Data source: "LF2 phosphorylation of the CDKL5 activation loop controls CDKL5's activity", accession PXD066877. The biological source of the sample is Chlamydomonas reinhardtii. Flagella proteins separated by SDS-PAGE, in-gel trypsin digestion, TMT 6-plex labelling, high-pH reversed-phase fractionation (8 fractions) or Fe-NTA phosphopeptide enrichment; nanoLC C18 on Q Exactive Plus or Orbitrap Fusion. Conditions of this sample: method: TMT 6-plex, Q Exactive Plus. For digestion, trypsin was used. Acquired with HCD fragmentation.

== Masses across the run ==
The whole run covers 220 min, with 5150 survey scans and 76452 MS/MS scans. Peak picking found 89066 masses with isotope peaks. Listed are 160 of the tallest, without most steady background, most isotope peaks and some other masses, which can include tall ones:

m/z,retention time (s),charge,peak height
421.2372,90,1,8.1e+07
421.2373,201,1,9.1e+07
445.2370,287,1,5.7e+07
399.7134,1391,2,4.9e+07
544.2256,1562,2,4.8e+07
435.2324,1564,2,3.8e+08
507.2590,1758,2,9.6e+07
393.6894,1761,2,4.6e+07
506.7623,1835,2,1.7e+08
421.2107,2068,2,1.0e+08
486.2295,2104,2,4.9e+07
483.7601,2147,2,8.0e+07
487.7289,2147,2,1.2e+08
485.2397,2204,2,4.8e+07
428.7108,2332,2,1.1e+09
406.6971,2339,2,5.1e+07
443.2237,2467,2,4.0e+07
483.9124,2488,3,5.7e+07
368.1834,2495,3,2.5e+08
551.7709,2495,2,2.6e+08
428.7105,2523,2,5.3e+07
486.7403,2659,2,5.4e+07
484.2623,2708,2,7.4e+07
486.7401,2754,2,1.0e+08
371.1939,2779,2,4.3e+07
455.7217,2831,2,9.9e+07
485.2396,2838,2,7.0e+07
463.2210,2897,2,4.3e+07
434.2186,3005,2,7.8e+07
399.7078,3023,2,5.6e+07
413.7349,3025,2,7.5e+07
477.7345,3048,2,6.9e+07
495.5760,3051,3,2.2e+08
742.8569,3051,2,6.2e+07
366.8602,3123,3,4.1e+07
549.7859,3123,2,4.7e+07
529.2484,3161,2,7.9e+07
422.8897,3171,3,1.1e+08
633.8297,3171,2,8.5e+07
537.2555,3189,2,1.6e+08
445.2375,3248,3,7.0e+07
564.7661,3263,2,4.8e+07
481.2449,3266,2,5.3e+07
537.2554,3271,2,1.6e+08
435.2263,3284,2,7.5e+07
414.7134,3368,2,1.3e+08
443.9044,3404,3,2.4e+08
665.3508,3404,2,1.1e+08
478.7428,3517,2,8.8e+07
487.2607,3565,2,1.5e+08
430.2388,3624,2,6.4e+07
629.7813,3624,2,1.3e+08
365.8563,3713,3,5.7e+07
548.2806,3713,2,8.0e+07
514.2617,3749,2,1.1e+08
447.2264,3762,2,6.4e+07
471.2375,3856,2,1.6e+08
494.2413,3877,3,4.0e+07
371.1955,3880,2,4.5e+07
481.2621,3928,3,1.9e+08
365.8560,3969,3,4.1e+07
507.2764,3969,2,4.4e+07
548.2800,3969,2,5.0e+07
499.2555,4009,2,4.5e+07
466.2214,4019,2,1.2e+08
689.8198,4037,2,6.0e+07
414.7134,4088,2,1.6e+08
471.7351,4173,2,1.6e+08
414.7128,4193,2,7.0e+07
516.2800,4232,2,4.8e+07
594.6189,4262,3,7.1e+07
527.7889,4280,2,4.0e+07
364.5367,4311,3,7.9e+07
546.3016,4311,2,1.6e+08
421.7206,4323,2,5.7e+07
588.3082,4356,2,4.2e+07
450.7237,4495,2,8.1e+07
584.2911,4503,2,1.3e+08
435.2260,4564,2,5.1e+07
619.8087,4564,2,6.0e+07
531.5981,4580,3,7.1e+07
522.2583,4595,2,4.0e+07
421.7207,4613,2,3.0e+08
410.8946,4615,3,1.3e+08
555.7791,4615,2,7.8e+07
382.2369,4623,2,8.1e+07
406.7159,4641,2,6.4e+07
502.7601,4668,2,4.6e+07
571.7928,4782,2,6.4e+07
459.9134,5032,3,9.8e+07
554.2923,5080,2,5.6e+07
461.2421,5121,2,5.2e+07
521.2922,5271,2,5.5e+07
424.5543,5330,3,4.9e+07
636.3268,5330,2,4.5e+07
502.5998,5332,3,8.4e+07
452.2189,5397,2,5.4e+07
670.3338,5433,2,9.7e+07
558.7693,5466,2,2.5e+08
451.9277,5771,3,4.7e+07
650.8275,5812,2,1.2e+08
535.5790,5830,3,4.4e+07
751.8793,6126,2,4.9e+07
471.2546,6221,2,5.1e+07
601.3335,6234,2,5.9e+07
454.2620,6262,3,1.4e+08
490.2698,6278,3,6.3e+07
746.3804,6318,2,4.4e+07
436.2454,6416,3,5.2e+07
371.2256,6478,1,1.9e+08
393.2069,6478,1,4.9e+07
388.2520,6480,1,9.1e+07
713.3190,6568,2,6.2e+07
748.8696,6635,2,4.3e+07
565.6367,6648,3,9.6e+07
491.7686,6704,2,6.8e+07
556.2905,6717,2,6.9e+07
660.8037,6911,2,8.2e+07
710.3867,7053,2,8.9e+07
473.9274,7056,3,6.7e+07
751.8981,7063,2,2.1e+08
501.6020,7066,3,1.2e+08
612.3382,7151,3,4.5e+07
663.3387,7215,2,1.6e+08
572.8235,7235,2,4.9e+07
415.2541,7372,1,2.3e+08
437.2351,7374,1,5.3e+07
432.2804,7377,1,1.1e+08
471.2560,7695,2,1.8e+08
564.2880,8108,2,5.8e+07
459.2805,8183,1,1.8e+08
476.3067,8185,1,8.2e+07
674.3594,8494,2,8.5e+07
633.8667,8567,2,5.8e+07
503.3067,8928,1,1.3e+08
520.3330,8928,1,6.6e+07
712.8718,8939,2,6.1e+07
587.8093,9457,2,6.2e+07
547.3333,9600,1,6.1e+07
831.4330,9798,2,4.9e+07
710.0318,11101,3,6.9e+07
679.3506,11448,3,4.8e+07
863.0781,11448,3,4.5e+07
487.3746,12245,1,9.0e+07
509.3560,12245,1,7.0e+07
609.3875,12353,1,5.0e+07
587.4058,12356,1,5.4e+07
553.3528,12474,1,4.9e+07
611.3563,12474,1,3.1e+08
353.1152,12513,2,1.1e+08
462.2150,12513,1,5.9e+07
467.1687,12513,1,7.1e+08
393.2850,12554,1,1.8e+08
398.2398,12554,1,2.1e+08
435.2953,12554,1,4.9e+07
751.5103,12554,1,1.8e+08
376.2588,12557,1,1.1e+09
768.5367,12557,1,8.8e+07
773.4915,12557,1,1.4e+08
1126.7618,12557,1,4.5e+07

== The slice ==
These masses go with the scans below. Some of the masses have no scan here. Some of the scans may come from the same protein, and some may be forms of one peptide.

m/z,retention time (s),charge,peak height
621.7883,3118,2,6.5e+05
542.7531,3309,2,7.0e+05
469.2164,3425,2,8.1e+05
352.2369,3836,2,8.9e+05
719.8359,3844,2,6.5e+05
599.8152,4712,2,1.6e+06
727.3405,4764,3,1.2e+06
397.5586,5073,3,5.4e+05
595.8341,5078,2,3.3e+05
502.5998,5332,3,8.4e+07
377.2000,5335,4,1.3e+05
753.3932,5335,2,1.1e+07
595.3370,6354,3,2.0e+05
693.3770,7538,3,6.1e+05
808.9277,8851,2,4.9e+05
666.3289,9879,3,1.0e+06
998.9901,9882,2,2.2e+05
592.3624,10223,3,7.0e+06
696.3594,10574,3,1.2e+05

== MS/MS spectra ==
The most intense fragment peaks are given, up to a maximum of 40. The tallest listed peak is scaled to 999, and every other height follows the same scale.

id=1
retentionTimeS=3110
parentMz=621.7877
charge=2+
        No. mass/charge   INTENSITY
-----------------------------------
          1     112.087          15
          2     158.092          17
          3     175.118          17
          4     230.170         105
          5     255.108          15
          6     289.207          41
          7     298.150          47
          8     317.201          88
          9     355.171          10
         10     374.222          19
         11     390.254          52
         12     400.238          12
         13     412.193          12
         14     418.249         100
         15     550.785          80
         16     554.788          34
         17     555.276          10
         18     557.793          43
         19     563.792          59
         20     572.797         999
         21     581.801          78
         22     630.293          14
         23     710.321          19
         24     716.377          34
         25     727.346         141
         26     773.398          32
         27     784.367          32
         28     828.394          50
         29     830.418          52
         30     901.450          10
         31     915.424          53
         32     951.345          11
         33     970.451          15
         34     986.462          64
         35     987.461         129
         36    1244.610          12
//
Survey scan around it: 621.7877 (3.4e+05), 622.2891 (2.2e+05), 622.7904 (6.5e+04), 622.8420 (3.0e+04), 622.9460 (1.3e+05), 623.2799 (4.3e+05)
Possible peptides:
- (+229.16)-STPSGGGGAS(+79.97)R, probability 0.99
Fragment matches: {"y_1": 175.118, "b_1": 317.201, "b_2": 418.249, "b_6": 716.377, "b_7": 773.398, "b_8": 830.418, "b_9": 901.450, "y_1-NH3": 158.092, "y_8-H3PO4": 630.293, "y_9-H3PO4": 727.346, "y_10-H3PO4": 828.394, "b_2-H2O": 400.238, "a_1": 289.207, "a_2": 390.254, "p-H3PO4++": 572.797, "R-NH3 immonium": 112.087, "intact tag": 230.170}

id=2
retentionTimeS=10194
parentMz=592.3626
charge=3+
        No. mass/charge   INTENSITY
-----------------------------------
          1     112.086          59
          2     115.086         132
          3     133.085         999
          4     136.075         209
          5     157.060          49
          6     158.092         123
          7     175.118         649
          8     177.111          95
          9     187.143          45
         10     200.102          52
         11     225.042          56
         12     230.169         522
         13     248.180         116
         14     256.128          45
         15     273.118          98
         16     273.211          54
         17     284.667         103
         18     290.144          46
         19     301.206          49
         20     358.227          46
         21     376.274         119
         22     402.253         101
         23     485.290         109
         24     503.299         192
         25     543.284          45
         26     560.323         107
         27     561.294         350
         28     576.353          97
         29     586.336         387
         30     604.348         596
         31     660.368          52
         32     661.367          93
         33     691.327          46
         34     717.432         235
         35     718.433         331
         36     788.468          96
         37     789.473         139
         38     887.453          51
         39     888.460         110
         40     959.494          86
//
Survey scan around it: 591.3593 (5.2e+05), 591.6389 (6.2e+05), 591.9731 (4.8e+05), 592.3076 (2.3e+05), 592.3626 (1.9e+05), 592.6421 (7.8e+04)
Possible peptides:
- (+229.16)-AGVEILK(+229.16)M(+15.99)GARR, probability 0.70
- something unlisted, probability 0.30
Fragment matches: {"y_1": 175.118, "y_3": 402.253, "b_1": 301.206, "b_2": 358.227, "b_4": 586.336, "y_1-NH3": 158.092, "a_1": 273.211, "R-NH3 immonium": 112.086, "intact tag": 230.169}

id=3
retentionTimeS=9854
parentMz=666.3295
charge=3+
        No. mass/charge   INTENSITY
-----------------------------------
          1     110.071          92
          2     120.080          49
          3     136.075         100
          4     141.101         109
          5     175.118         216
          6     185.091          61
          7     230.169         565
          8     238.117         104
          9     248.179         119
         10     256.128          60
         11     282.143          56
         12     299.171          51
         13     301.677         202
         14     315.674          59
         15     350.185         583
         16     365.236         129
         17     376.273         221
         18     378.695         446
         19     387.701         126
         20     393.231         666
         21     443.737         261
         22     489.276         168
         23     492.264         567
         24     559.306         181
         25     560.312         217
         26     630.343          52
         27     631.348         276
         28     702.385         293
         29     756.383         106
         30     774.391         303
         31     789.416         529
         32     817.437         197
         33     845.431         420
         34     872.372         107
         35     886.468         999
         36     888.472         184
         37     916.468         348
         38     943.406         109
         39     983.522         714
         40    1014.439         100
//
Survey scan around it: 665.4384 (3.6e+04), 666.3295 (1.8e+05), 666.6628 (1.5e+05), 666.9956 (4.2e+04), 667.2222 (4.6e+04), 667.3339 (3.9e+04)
Possible peptides:
- (+229.16)-YPS(+79.97)ASGAAPPSAAASLGGR, probability 0.90
- (+229.16)-YPSAS(+79.97)GAAPPSAAASLGGR, probability 0.05
The doubt is over which residue is modified.
Fragment matches (top candidate): {"y_1": 175.118, "y_5": 489.276, "y_6": 560.312, "y_7": 631.348, "y_8": 702.385, "y_9": 789.416, "y_10": 886.468, "y_10++": 443.737, "y_11": 983.522, "y_11++": 492.264, "b_1": 393.231, "b_6": 872.372, "b_7": 943.406, "b_8": 1014.439, "b_3-H3PO4": 559.306, "b_4-H3PO4": 630.343, "b_6-H3PO4": 774.391, "b_7-H3PO4": 845.431, "b_8-H3PO4": 916.468, "a_1": 365.236, "int. PS": 185.091, "int. PSA-H2O": 238.117, "int. PSA": 256.128, "int. PPS": 282.143, "Y immonium": 136.075, "intact tag": 230.169}

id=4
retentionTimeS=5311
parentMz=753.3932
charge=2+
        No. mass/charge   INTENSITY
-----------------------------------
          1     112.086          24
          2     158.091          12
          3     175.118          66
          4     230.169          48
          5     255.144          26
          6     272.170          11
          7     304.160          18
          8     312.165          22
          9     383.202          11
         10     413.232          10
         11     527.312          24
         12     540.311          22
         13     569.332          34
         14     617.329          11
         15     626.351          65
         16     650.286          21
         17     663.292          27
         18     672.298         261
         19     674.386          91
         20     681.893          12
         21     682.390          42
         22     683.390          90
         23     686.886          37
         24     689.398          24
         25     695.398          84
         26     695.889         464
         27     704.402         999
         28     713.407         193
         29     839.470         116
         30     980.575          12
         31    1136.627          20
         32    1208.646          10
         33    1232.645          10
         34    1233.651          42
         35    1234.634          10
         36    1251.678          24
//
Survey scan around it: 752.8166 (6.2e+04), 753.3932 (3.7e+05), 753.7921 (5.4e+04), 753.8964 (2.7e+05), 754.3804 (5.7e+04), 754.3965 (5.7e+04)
Possible peptides:
- (+229.16)-GGS(+79.97)RPGTAIAGPR, probability 0.90
Fragment matches: {"y_1": 175.118, "y_2": 272.170, "y_9": 839.470, "b_11": 1234.634, "y_1-NH3": 158.091, "y_2-NH3": 255.144, "y_3-NH3": 312.165, "y_4-NH3": 383.202, "b_3-H3PO4": 413.232, "b_4-H3PO4": 569.332, "b_4-NH3": 650.286, "b_10-H3PO4++": 540.311, "b_11-H3PO4": 1136.627, "p-H3PO4++": 704.402, "R-NH3 immonium": 112.086, "intact tag": 230.169}

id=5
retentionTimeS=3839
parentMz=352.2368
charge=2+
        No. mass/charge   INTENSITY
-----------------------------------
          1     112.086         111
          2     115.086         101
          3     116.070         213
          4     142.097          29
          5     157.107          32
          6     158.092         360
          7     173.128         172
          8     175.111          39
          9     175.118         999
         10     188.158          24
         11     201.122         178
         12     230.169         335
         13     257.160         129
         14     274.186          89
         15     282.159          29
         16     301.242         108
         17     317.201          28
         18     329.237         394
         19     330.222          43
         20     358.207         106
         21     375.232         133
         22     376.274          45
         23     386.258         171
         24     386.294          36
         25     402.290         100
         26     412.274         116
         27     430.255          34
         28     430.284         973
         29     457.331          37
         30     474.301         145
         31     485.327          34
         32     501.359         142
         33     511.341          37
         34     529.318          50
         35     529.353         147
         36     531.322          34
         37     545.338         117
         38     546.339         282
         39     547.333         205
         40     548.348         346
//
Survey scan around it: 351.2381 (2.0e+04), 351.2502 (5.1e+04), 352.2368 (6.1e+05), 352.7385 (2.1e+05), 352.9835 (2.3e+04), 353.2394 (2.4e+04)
Possible peptides: no peptide assigned

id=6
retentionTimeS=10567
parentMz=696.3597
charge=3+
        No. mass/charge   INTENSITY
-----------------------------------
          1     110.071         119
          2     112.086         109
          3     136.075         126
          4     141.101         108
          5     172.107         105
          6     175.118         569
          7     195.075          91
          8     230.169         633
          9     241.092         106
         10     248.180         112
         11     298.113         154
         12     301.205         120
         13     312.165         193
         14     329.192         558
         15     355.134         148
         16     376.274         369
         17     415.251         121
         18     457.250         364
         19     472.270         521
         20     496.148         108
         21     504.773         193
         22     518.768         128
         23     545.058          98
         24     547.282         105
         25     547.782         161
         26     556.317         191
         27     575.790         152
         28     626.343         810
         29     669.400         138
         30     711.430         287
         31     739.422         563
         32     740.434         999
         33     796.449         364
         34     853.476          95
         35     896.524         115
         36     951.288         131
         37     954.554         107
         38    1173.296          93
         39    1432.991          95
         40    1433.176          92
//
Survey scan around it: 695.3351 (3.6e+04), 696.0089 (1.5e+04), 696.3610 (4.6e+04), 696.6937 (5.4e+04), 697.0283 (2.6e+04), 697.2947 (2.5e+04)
Possible peptides:
- (+229.16)-AGGGPGLGGGS(+79.97)GGGVALVQPGR, probability 0.99
Fragment matches: {"y_1": 175.118, "y_3": 329.192, "y_4": 457.250, "y_5": 556.317, "y_6": 669.400, "y_7": 740.434, "y_9": 896.524, "b_1": 301.205, "b_3": 415.251, "b_4": 472.270, "b_6": 626.343, "b_7": 739.422, "b_8": 796.449, "b_9": 853.476, "y_3-NH3": 312.165, "a_7": 711.430, "R-NH3 immonium": 112.086, "intact tag": 230.169}

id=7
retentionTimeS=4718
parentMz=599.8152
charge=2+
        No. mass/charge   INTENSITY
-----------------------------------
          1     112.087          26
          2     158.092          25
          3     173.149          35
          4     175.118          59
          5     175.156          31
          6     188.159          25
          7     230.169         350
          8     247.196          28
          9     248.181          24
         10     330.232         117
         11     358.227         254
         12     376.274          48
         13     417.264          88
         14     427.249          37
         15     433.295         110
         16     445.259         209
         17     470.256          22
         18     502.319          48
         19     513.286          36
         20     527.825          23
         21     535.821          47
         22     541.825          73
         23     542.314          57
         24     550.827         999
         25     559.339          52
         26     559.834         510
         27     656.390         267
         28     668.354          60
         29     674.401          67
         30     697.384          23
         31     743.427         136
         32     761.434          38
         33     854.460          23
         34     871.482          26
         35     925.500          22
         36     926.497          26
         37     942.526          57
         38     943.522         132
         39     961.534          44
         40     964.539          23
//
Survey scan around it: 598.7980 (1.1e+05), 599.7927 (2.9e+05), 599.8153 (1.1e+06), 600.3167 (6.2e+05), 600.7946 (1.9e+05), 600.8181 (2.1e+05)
Possible peptides:
- (+229.16)-QSPGS(+79.97)GK(+229.16), probability 0.99
Fragment matches: {"y_1": 376.274, "y_2": 433.295, "b_1": 358.227, "b_2": 445.259, "b_3": 542.314, "y_3-H3PO4": 502.319, "y_4-H3PO4": 559.339, "y_5-H3PO4": 656.390, "y_6-H3PO4": 743.427, "b_2-H2O": 427.249, "b_5-H3PO4": 668.354, "a_1": 330.232, "a_2": 417.264, "p-H3PO4++": 550.827, "intact tag": 230.169}

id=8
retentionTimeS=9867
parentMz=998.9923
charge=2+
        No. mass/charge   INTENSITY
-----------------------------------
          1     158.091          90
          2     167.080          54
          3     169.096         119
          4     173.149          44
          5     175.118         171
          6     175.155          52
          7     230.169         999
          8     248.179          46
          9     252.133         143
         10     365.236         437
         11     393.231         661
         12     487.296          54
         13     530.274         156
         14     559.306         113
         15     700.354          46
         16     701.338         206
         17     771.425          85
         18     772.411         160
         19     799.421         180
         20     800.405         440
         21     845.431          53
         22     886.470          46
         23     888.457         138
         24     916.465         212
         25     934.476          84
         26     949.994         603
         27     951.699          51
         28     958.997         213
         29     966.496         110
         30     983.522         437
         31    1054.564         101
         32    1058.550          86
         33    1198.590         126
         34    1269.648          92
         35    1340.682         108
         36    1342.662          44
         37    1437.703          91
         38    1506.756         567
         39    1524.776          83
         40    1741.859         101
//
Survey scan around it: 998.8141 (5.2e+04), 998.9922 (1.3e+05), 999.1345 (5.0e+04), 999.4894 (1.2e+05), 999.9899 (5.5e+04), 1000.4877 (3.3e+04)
The same neutral mass as scan 3, at another charge and at about the same time. Recurring here: that scan's b_1, y_1, y_10 and y_11.
Possible peptides:
- (+229.16)-YPS(+79.97)ASGAAPPSAAASLGGR, probability 0.90
Fragment matches: {"y_1": 175.118, "y_10": 886.470, "y_11": 983.522, "y_12": 1054.564, "y_15": 1269.648, "y_16": 1340.682, "b_1": 393.231, "y_1-NH3": 158.091, "y_11-NH3": 966.496, "y_18-H3PO4": 1506.756, "b_3-H3PO4": 559.306, "b_7-H3PO4": 845.431, "b_8-H3PO4": 916.465, "a_1": 365.236, "p-H3PO4++": 949.994, "int. AP": 169.096, "intact tag": 230.169}

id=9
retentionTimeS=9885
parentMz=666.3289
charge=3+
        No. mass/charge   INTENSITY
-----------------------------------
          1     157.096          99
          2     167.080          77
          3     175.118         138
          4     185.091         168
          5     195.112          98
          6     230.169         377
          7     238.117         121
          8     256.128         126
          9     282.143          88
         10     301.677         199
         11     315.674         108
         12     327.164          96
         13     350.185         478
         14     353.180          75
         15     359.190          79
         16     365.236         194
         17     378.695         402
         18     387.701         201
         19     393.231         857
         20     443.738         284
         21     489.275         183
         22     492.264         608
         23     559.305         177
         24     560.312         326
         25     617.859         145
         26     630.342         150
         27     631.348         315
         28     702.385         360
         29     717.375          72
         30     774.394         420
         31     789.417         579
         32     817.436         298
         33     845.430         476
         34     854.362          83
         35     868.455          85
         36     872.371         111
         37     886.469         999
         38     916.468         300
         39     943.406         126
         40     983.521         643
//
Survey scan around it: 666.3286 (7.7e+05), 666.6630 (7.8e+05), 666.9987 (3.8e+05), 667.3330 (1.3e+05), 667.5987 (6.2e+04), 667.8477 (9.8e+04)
Same precursor as scan 3. Shared peaks include scan 3's y_6, y_7, y_8, y_9, y_10, y_10++, y_11 and y_11++.
Possible peptides:
- (+229.16)-YPS(+79.97)ASGAAPPSAAASLGGR, probability 0.98
Fragment matches: {"y_1": 175.118, "y_5": 489.275, "y_6": 560.312, "y_7": 631.348, "y_8": 702.385, "y_9": 789.417, "y_10": 886.469, "y_10++": 443.738, "y_11": 983.521, "y_11++": 492.264, "b_1": 393.231, "b_6": 872.371, "b_7": 943.406, "y_10-H2O": 868.455, "b_3-H3PO4": 559.305, "b_4-H3PO4": 630.342, "b_5-H3PO4": 717.375, "b_6-H3PO4": 774.394, "b_6-H2O": 854.362, "b_7-H3PO4": 845.430, "b_8-H3PO4": 916.468, "a_1": 365.236, "int. PS-CO": 157.096, "int. PS-H2O": 167.080, "int. PS": 185.091, "int. PP": 195.112, "int. PSA-H2O": 238.117, "int. PSA": 256.128, "int. PPS": 282.143, "int. PSAA": 327.164, "int. APPS": 353.180, "intact tag": 230.169}

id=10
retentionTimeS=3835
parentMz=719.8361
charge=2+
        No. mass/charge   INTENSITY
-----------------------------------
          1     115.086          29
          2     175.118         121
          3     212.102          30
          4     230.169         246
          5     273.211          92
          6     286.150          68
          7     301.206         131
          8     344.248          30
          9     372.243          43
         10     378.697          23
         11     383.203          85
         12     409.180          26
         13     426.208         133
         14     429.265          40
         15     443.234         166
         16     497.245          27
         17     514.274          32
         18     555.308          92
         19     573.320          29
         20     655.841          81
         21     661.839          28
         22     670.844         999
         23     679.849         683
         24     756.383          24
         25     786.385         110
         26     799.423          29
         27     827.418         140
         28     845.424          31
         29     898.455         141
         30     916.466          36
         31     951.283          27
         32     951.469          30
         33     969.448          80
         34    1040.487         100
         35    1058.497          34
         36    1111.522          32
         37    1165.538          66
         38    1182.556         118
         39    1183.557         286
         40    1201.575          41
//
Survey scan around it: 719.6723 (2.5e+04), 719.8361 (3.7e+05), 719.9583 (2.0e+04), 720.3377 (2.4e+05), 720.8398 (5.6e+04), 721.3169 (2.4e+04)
Possible peptides:
- (+229.16)-AAGGS(+79.97)GSGAAPGGGR, probability 0.80
- (+229.16)-AAGGSGS(+79.97)GAAPGGGR, probability 0.15
The doubt is over which residue is modified.
Fragment matches (top candidate): {"y_1": 175.118, "y_5": 443.234, "y_6": 514.274, "y_10": 786.385, "b_1": 301.206, "b_2": 372.243, "b_3": 429.265, "y_5-NH3": 426.208, "y_6-NH3": 497.245, "y_13-H3PO4": 969.448, "y_14-H3PO4": 1040.487, "b_5-H3PO4": 555.308, "b_8-H3PO4": 756.383, "b_9-H3PO4": 827.418, "b_10-H3PO4": 898.455, "a_1": 273.211, "a_2": 344.248, "p-H3PO4++": 670.844, "int. PGG": 212.102, "intact tag": 230.169}

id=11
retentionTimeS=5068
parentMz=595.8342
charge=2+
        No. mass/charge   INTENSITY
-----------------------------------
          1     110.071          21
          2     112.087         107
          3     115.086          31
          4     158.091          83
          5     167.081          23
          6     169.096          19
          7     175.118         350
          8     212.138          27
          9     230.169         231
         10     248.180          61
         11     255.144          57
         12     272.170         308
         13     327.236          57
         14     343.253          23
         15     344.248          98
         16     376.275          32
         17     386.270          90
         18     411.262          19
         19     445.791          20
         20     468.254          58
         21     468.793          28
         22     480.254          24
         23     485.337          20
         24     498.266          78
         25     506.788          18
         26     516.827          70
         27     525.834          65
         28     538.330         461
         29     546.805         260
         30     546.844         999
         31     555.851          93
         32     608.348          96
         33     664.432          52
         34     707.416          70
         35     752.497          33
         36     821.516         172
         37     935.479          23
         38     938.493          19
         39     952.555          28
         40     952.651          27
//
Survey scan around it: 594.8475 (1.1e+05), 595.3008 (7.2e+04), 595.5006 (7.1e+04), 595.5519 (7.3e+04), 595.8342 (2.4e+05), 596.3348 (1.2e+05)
Possible peptides:
- (+229.16)-RVPVAS(+79.97)PR, probability 0.99
Fragment matches: {"y_1": 175.118, "y_2": 272.170, "b_1": 386.270, "b_2": 485.337, "b_5": 752.497, "y_1-NH3": 158.091, "y_2-NH3": 255.144, "y_6-H3PO4": 608.348, "y_7-H3PO4": 707.416, "b_4-NH3": 664.432, "b_6-H3PO4": 821.516, "b_6-H3PO4++": 411.262, "p-H3PO4++": 546.844, "R-NH3 immonium": 112.087, "intact tag": 230.169}

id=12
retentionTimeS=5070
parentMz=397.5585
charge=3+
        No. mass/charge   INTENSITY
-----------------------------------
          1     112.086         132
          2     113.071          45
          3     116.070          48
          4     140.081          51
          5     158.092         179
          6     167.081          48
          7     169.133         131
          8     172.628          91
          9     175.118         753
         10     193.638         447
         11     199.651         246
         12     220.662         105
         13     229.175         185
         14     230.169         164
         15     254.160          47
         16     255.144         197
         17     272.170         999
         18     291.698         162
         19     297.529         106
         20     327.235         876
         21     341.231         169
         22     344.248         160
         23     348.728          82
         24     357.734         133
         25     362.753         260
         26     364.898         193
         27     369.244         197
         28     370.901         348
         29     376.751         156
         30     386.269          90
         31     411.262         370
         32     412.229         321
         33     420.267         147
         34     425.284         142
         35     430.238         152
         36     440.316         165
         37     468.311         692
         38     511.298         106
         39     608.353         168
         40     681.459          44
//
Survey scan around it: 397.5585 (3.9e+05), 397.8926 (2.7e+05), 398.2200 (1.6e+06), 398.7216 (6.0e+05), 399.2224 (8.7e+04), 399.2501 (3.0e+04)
The same neutral mass as scan 11, in a different charge state and at about the same time. The peaks in common include that scan's b_1, y_1 and y_2.
Possible peptides:
- (+229.16)-RVPVAS(+79.97)PR, probability 0.99
Fragment matches: {"y_1": 175.118, "y_2": 272.170, "b_1": 386.269, "b_1++": 193.638, "b_3++": 291.698, "b_4": 681.459, "b_4++": 341.231, "b_5++": 376.751, "y_1-NH3": 158.092, "y_2-H2O": 254.160, "y_2-NH3": 255.144, "y_4-H3PO4": 412.229, "y_5-H3PO4": 511.298, "y_6-H3PO4": 608.353, "b_2-NH3": 468.311, "b_6-H3PO4++": 411.262, "p-H3PO4+++": 364.898, "R-NH3 immonium": 112.086, "intact tag": 230.169}

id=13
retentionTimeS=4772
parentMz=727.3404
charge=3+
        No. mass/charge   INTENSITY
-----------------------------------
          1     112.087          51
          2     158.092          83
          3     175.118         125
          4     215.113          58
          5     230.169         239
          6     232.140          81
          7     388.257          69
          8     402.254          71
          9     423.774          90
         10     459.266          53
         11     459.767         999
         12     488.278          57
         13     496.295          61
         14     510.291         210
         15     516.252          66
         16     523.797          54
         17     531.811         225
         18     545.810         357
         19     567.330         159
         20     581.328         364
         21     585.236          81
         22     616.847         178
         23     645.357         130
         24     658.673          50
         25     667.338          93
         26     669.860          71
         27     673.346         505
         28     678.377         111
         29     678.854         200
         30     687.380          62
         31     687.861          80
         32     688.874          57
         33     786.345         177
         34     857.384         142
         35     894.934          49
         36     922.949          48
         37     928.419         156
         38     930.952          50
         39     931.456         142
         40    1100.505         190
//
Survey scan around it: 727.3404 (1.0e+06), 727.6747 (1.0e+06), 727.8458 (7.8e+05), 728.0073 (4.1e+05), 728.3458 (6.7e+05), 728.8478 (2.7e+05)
Possible peptides:
- (+229.16)-SK(+229.16)EDTAAAGSGSGS(+79.97)GM(+15.99)GR, probability 0.50
- (+229.16)-SK(+229.16)EDTAAAGSGS(+79.97)GSGM(+15.99)GR, probability 0.45
- (+229.16)-SK(+229.16)EDTAAAGS(+79.97)GSGSGM(+15.99)GR, probability 0.05
The doubt is over which residue is modified.
Fragment matches (top candidate): {"y_1": 175.118, "y_2": 232.140, "b_3++": 402.254, "b_4++": 459.767, "b_5++": 510.291, "b_6++": 545.810, "b_7++": 581.328, "b_8++": 616.847, "b_9++": 645.357, "b_10++": 688.874, "y_1-NH3": 158.092, "y_2-NH3": 215.113, "R-NH3 immonium": 112.087, "intact tag": 230.169}

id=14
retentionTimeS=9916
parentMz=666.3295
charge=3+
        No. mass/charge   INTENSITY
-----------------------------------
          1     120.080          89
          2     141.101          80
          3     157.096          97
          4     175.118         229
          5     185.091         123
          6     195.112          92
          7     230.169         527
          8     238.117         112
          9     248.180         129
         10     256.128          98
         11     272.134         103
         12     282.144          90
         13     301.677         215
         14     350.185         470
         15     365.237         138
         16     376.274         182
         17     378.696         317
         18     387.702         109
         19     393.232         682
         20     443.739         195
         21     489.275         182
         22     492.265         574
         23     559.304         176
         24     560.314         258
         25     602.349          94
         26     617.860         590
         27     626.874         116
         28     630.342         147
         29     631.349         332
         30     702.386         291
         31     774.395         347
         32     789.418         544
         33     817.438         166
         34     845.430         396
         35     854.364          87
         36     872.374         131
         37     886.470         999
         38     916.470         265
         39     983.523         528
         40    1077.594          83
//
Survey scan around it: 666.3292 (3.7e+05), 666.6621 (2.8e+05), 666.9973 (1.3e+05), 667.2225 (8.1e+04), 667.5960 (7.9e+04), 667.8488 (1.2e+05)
Same precursor as scan 3. Shared peaks include scan 3's y_6, y_7, y_8, y_9, y_10, y_10++, y_11 and y_11++.
Possible peptides:
- (+229.16)-YPS(+79.97)ASGAAPPSAAASLGGR, probability 0.95
Fragment matches: {"y_1": 175.118, "y_5": 489.275, "y_6": 560.314, "y_7": 631.349, "y_8": 702.386, "y_9": 789.418, "y_10": 886.470, "y_10++": 443.739, "y_11": 983.523, "y_11++": 492.265, "b_1": 393.232, "b_6": 872.374, "y_3-NH3": 272.134, "b_3-H3PO4": 559.304, "b_4-H3PO4": 630.342, "b_6-H3PO4": 774.395, "b_6-H2O": 854.364, "b_7-H3PO4": 845.430, "b_8-H3PO4": 916.470, "a_1": 365.237, "int. PS-CO": 157.096, "int. PS": 185.091, "int. PP": 195.112, "int. PSA-H2O": 238.117, "int. PSA": 256.128, "int. PPS": 282.144, "intact tag": 230.169}

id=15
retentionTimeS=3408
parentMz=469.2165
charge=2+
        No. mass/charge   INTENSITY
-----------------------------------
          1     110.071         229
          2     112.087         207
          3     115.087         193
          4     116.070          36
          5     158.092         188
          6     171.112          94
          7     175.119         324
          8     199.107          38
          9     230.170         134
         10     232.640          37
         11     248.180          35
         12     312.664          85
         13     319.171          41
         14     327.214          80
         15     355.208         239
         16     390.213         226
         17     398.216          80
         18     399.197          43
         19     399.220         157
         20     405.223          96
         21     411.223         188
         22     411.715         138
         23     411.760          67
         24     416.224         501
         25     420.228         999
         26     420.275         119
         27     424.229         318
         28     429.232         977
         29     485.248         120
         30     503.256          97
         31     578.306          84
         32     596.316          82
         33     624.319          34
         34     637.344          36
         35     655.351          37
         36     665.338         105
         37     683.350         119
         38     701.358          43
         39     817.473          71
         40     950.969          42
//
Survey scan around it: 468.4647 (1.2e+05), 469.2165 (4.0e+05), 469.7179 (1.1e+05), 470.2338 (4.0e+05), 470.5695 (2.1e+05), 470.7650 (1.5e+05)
Possible peptides:
- (+42.01)-RAAGST(+79.97)PR, probability 0.40
- something unlisted, probability 0.60
Fragment matches: {"y_1": 175.119, "b_4": 398.216, "b_5": 485.248, "y_1-NH3": 158.092, "y_3-H3PO4": 355.208, "b_7-H3PO4": 665.338, "p-H3PO4++": 420.228, "R-NH3 immonium": 112.087}

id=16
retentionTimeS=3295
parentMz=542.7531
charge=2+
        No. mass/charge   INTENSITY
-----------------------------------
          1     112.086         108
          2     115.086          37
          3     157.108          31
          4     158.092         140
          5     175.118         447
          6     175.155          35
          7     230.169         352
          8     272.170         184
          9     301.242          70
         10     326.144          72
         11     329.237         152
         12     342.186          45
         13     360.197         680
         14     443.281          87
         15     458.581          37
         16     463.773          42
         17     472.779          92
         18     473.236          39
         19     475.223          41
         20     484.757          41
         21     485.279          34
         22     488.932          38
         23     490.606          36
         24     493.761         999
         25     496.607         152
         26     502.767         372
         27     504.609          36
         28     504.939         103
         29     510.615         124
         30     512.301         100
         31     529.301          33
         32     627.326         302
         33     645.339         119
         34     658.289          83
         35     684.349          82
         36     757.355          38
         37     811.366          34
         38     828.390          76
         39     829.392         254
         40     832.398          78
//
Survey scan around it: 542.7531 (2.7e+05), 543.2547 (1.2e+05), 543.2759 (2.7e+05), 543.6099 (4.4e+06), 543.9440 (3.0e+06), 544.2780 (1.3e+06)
Possible peptides:
- (+229.16)-VNS(+79.97)DGQR, probability 0.95
Fragment matches: {"y_1": 175.118, "y_3": 360.197, "y_4": 475.223, "b_1": 329.237, "b_2": 443.281, "y_1-H2O": 157.108, "y_1-NH3": 158.092, "y_3-H2O": 342.186, "y_6-H3PO4": 658.289, "b_3-H3PO4": 512.301, "b_4-H3PO4": 627.326, "b_5-H3PO4": 684.349, "a_1": 301.242, "p-H3PO4++": 493.761, "R-NH3 immonium": 112.086, "intact tag": 230.169}

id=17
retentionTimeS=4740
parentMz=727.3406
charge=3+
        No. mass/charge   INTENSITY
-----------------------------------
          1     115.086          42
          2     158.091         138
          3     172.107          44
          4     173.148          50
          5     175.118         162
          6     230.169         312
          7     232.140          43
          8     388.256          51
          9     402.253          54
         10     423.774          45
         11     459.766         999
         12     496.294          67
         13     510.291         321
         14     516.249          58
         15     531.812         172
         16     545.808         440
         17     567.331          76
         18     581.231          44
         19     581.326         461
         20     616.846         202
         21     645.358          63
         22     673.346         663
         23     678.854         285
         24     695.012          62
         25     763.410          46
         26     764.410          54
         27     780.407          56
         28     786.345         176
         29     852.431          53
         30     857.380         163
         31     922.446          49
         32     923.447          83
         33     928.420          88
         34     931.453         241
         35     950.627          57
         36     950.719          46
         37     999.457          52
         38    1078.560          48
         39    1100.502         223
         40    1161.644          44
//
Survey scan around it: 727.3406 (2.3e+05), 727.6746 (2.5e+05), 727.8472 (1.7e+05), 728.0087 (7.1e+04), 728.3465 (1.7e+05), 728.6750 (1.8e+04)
Possible peptides:
- (+229.16)-SK(+229.16)EDTAAAGSGS(+79.97)GSGM(+15.99)GR, probability 0.45
- (+229.16)-SK(+229.16)EDTAAAGS(+79.97)GSGSGM(+15.99)GR, probability 0.35
- (+229.16)-SK(+229.16)EDTAAAGSGSGS(+79.97)GM(+15.99)GR, probability 0.20
The doubt is over which residue is modified.
Fragment matches (top candidate): {"y_1": 175.118, "y_2": 232.140, "b_3++": 402.253, "b_4++": 459.766, "b_5++": 510.291, "b_6++": 545.808, "b_7": 1161.644, "b_7++": 581.326, "b_8++": 616.846, "b_9++": 645.358, "y_1-NH3": 158.091, "y_6-CH4SO": 516.249, "b_13-H3PO4++": 780.407, "b_15-H3PO4++": 852.431, "intact tag": 230.169}

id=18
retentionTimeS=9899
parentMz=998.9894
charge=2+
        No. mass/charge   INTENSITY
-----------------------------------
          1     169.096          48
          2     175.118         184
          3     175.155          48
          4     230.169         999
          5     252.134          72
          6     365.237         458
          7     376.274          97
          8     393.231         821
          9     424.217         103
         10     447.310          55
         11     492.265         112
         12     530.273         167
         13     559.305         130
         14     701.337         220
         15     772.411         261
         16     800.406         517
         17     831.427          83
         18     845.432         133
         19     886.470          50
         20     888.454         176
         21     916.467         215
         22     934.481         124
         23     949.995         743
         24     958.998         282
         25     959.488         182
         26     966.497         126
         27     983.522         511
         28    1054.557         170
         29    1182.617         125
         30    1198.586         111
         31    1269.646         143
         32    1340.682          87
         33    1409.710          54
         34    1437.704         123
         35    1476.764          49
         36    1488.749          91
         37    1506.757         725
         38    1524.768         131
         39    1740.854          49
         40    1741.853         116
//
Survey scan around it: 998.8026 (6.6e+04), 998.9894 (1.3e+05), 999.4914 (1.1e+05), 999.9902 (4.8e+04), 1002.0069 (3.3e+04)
Same neutral mass as scan 9, in a different charge state and at about the same time. Recurring here: that scan's b_1, y_1, y_10, y_11 and y_11++.
Possible peptides:
- (+229.16)-YPS(+79.97)ASGAAPPSAAASLGGR, probability 0.99
Fragment matches: {"y_1": 175.118, "y_10": 886.470, "y_11": 983.522, "y_11++": 492.265, "y_12": 1054.557, "y_14": 1182.617, "y_15": 1269.646, "y_16": 1340.682, "b_1": 393.231, "y_11-NH3": 966.497, "y_17-H3PO4": 1409.710, "y_18-H3PO4": 1506.757, "b_3-H3PO4": 559.305, "b_7-H3PO4": 845.432, "b_8-H3PO4": 916.467, "a_1": 365.237, "p-H3PO4++": 949.995, "int. AP": 169.096, "int. PPSAA": 424.217, "intact tag": 230.169}

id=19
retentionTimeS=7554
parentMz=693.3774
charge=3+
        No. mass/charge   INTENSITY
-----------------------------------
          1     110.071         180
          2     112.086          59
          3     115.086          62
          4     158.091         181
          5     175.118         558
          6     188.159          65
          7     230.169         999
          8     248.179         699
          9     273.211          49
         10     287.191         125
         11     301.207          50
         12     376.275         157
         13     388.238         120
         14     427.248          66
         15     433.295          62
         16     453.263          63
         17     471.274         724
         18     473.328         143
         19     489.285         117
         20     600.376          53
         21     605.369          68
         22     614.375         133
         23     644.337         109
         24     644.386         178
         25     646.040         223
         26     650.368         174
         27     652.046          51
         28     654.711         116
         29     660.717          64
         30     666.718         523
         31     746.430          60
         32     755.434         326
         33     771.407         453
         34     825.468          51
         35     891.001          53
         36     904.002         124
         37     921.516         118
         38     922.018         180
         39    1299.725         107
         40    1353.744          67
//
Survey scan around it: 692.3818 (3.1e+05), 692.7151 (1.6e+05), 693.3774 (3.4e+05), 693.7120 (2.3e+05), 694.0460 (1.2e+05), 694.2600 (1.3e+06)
Possible peptides:
- (+229.16)-GTT(+79.97)PLGGGK(+229.16)PGAAAASAR, probability 0.90
Fragment matches: {"y_1": 175.118, "y_9": 771.407, "y_13": 1299.725, "y_13++": 650.368, "y_15++": 755.434, "b_1": 287.191, "b_2": 388.238, "y_1-NH3": 158.091, "y_15-H2O++": 746.430, "b_3-H3PO4": 471.274, "b_9-H3PO4++": 605.369, "p-H3PO4+++": 660.717, "R-NH3 immonium": 112.086, "intact tag": 230.169}

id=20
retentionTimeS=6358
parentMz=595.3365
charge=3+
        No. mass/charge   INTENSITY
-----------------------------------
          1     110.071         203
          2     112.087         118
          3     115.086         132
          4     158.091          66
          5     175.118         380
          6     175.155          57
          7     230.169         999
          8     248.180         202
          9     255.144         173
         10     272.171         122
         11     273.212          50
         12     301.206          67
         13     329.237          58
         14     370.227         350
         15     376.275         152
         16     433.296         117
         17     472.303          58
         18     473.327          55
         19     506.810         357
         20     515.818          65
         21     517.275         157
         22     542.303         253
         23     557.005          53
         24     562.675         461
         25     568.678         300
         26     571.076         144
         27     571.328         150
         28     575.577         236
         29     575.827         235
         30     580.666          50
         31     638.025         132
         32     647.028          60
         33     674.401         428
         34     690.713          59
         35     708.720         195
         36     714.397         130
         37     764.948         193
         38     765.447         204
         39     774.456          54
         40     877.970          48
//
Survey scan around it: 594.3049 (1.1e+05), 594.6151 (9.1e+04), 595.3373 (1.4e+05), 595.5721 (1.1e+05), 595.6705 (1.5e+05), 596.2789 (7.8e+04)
Possible peptides:
- (+229.16)-VEK(+229.16)QS(+79.97)PGSGK(+229.16), probability 0.99
Fragment matches: {"y_1": 376.275, "y_2": 433.296, "y_5": 674.401, "b_1": 329.237, "b_4++": 472.303, "b_5-H3PO4++": 506.810, "p-H3PO4+++": 562.675, "intact tag": 230.169}

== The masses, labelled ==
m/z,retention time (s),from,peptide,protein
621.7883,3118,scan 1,(+229.16)-STPSGGGGAS(+79.97)R,Uncharacterized protein (A0A2K3DI23)
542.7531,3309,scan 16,(+229.16)-VNS(+79.97)DGQR,Uncharacterized protein (A0A2K3D3G7)
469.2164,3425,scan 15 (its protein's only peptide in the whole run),(+42.01)-RAAGST(+79.97)PR (only a guess),"Glyoxal or galactose oxidase (A0A2K3DP98), if the peptide is right (rests on one peptide)"
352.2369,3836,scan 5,no label,-
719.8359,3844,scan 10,(+229.16)-AAGGS(+79.97)GSGAAPGGGR (site uncertain),Uncharacterized protein (A0A2K3D3G7)
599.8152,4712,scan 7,(+229.16)-QSPGS(+79.97)GK(+229.16),Uncharacterized protein (A8J8I8)
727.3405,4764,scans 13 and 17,(+229.16)-SK(+229.16)EDTAAAGSGSGS(+79.97)GM(+15.99)GR (site uncertain),Protein kinase domain-containing protein (A0A2K3CWE4)
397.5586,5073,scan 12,(+229.16)-RVPVAS(+79.97)PR,Uncharacterized protein (A0A2K3DI23)
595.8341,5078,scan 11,(+229.16)-RVPVAS(+79.97)PR,Uncharacterized protein (A0A2K3DI23)
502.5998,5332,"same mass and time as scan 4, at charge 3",(+229.16)-GGS(+79.97)RPGTAIAGPR,Uncharacterized protein (A0A2K3D1R4)
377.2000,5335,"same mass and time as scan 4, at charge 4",(+229.16)-GGS(+79.97)RPGTAIAGPR,Uncharacterized protein (A0A2K3D1R4)
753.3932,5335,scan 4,(+229.16)-GGS(+79.97)RPGTAIAGPR,Uncharacterized protein (A0A2K3D1R4)
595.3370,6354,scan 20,(+229.16)-VEK(+229.16)QS(+79.97)PGSGK(+229.16),Uncharacterized protein (A8J8I8)
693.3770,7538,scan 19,(+229.16)-GTT(+79.97)PLGGGK(+229.16)PGAAAASAR,Uncharacterized protein (A0A2K3DI23)
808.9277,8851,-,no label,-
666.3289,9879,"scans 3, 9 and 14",(+229.16)-YPS(+79.97)ASGAAPPSAAASLGGR,Uncharacterized protein (A0A2K3DI23)
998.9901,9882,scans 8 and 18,(+229.16)-YPS(+79.97)ASGAAPPSAAASLGGR,Uncharacterized protein (A0A2K3DI23)
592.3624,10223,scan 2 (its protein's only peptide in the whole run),(+229.16)-AGVEILK(+229.16)M(+15.99)GARR (uncertain),"Sfi1 spindle body domain-containing protein (A0A2K3DTQ9), if the peptide is right (rests on one peptide)"
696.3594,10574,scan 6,(+229.16)-AGGGPGLGGGS(+79.97)GGGVALVQPGR,Protein kinase domain-containing protein (A0A2K3CWE4)

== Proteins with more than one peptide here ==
- Scans 1, 3, 8, 9, 11, 12, 14, 18 and 19: 4 peptides of Uncharacterized protein (CHLRE_08g381483v5, A0A2K3DI23). These scans cover residues 316-353 and 378-395 of its 395 residues.
- Scans 6, 13 and 17: 2 peptides of Protein kinase domain-containing protein (CHLRE_15g640750v5, A0A2K3CWE4). These scans cover residues 857-874 and 1413-1434 of its 1776 residues.
- Scans 7 and 20: 2 peptides of Uncharacterized protein (CHLRE_16g657650v5, A8J8I8). These scans cover residues 91-100 of its 125 residues.
- Scans 10 and 16: 2 peptides of Uncharacterized protein (CHLRE_12g498400v5, A0A2K3D3G7). These scans cover residues 417-431 and 1022-1028 of its 1377 residues.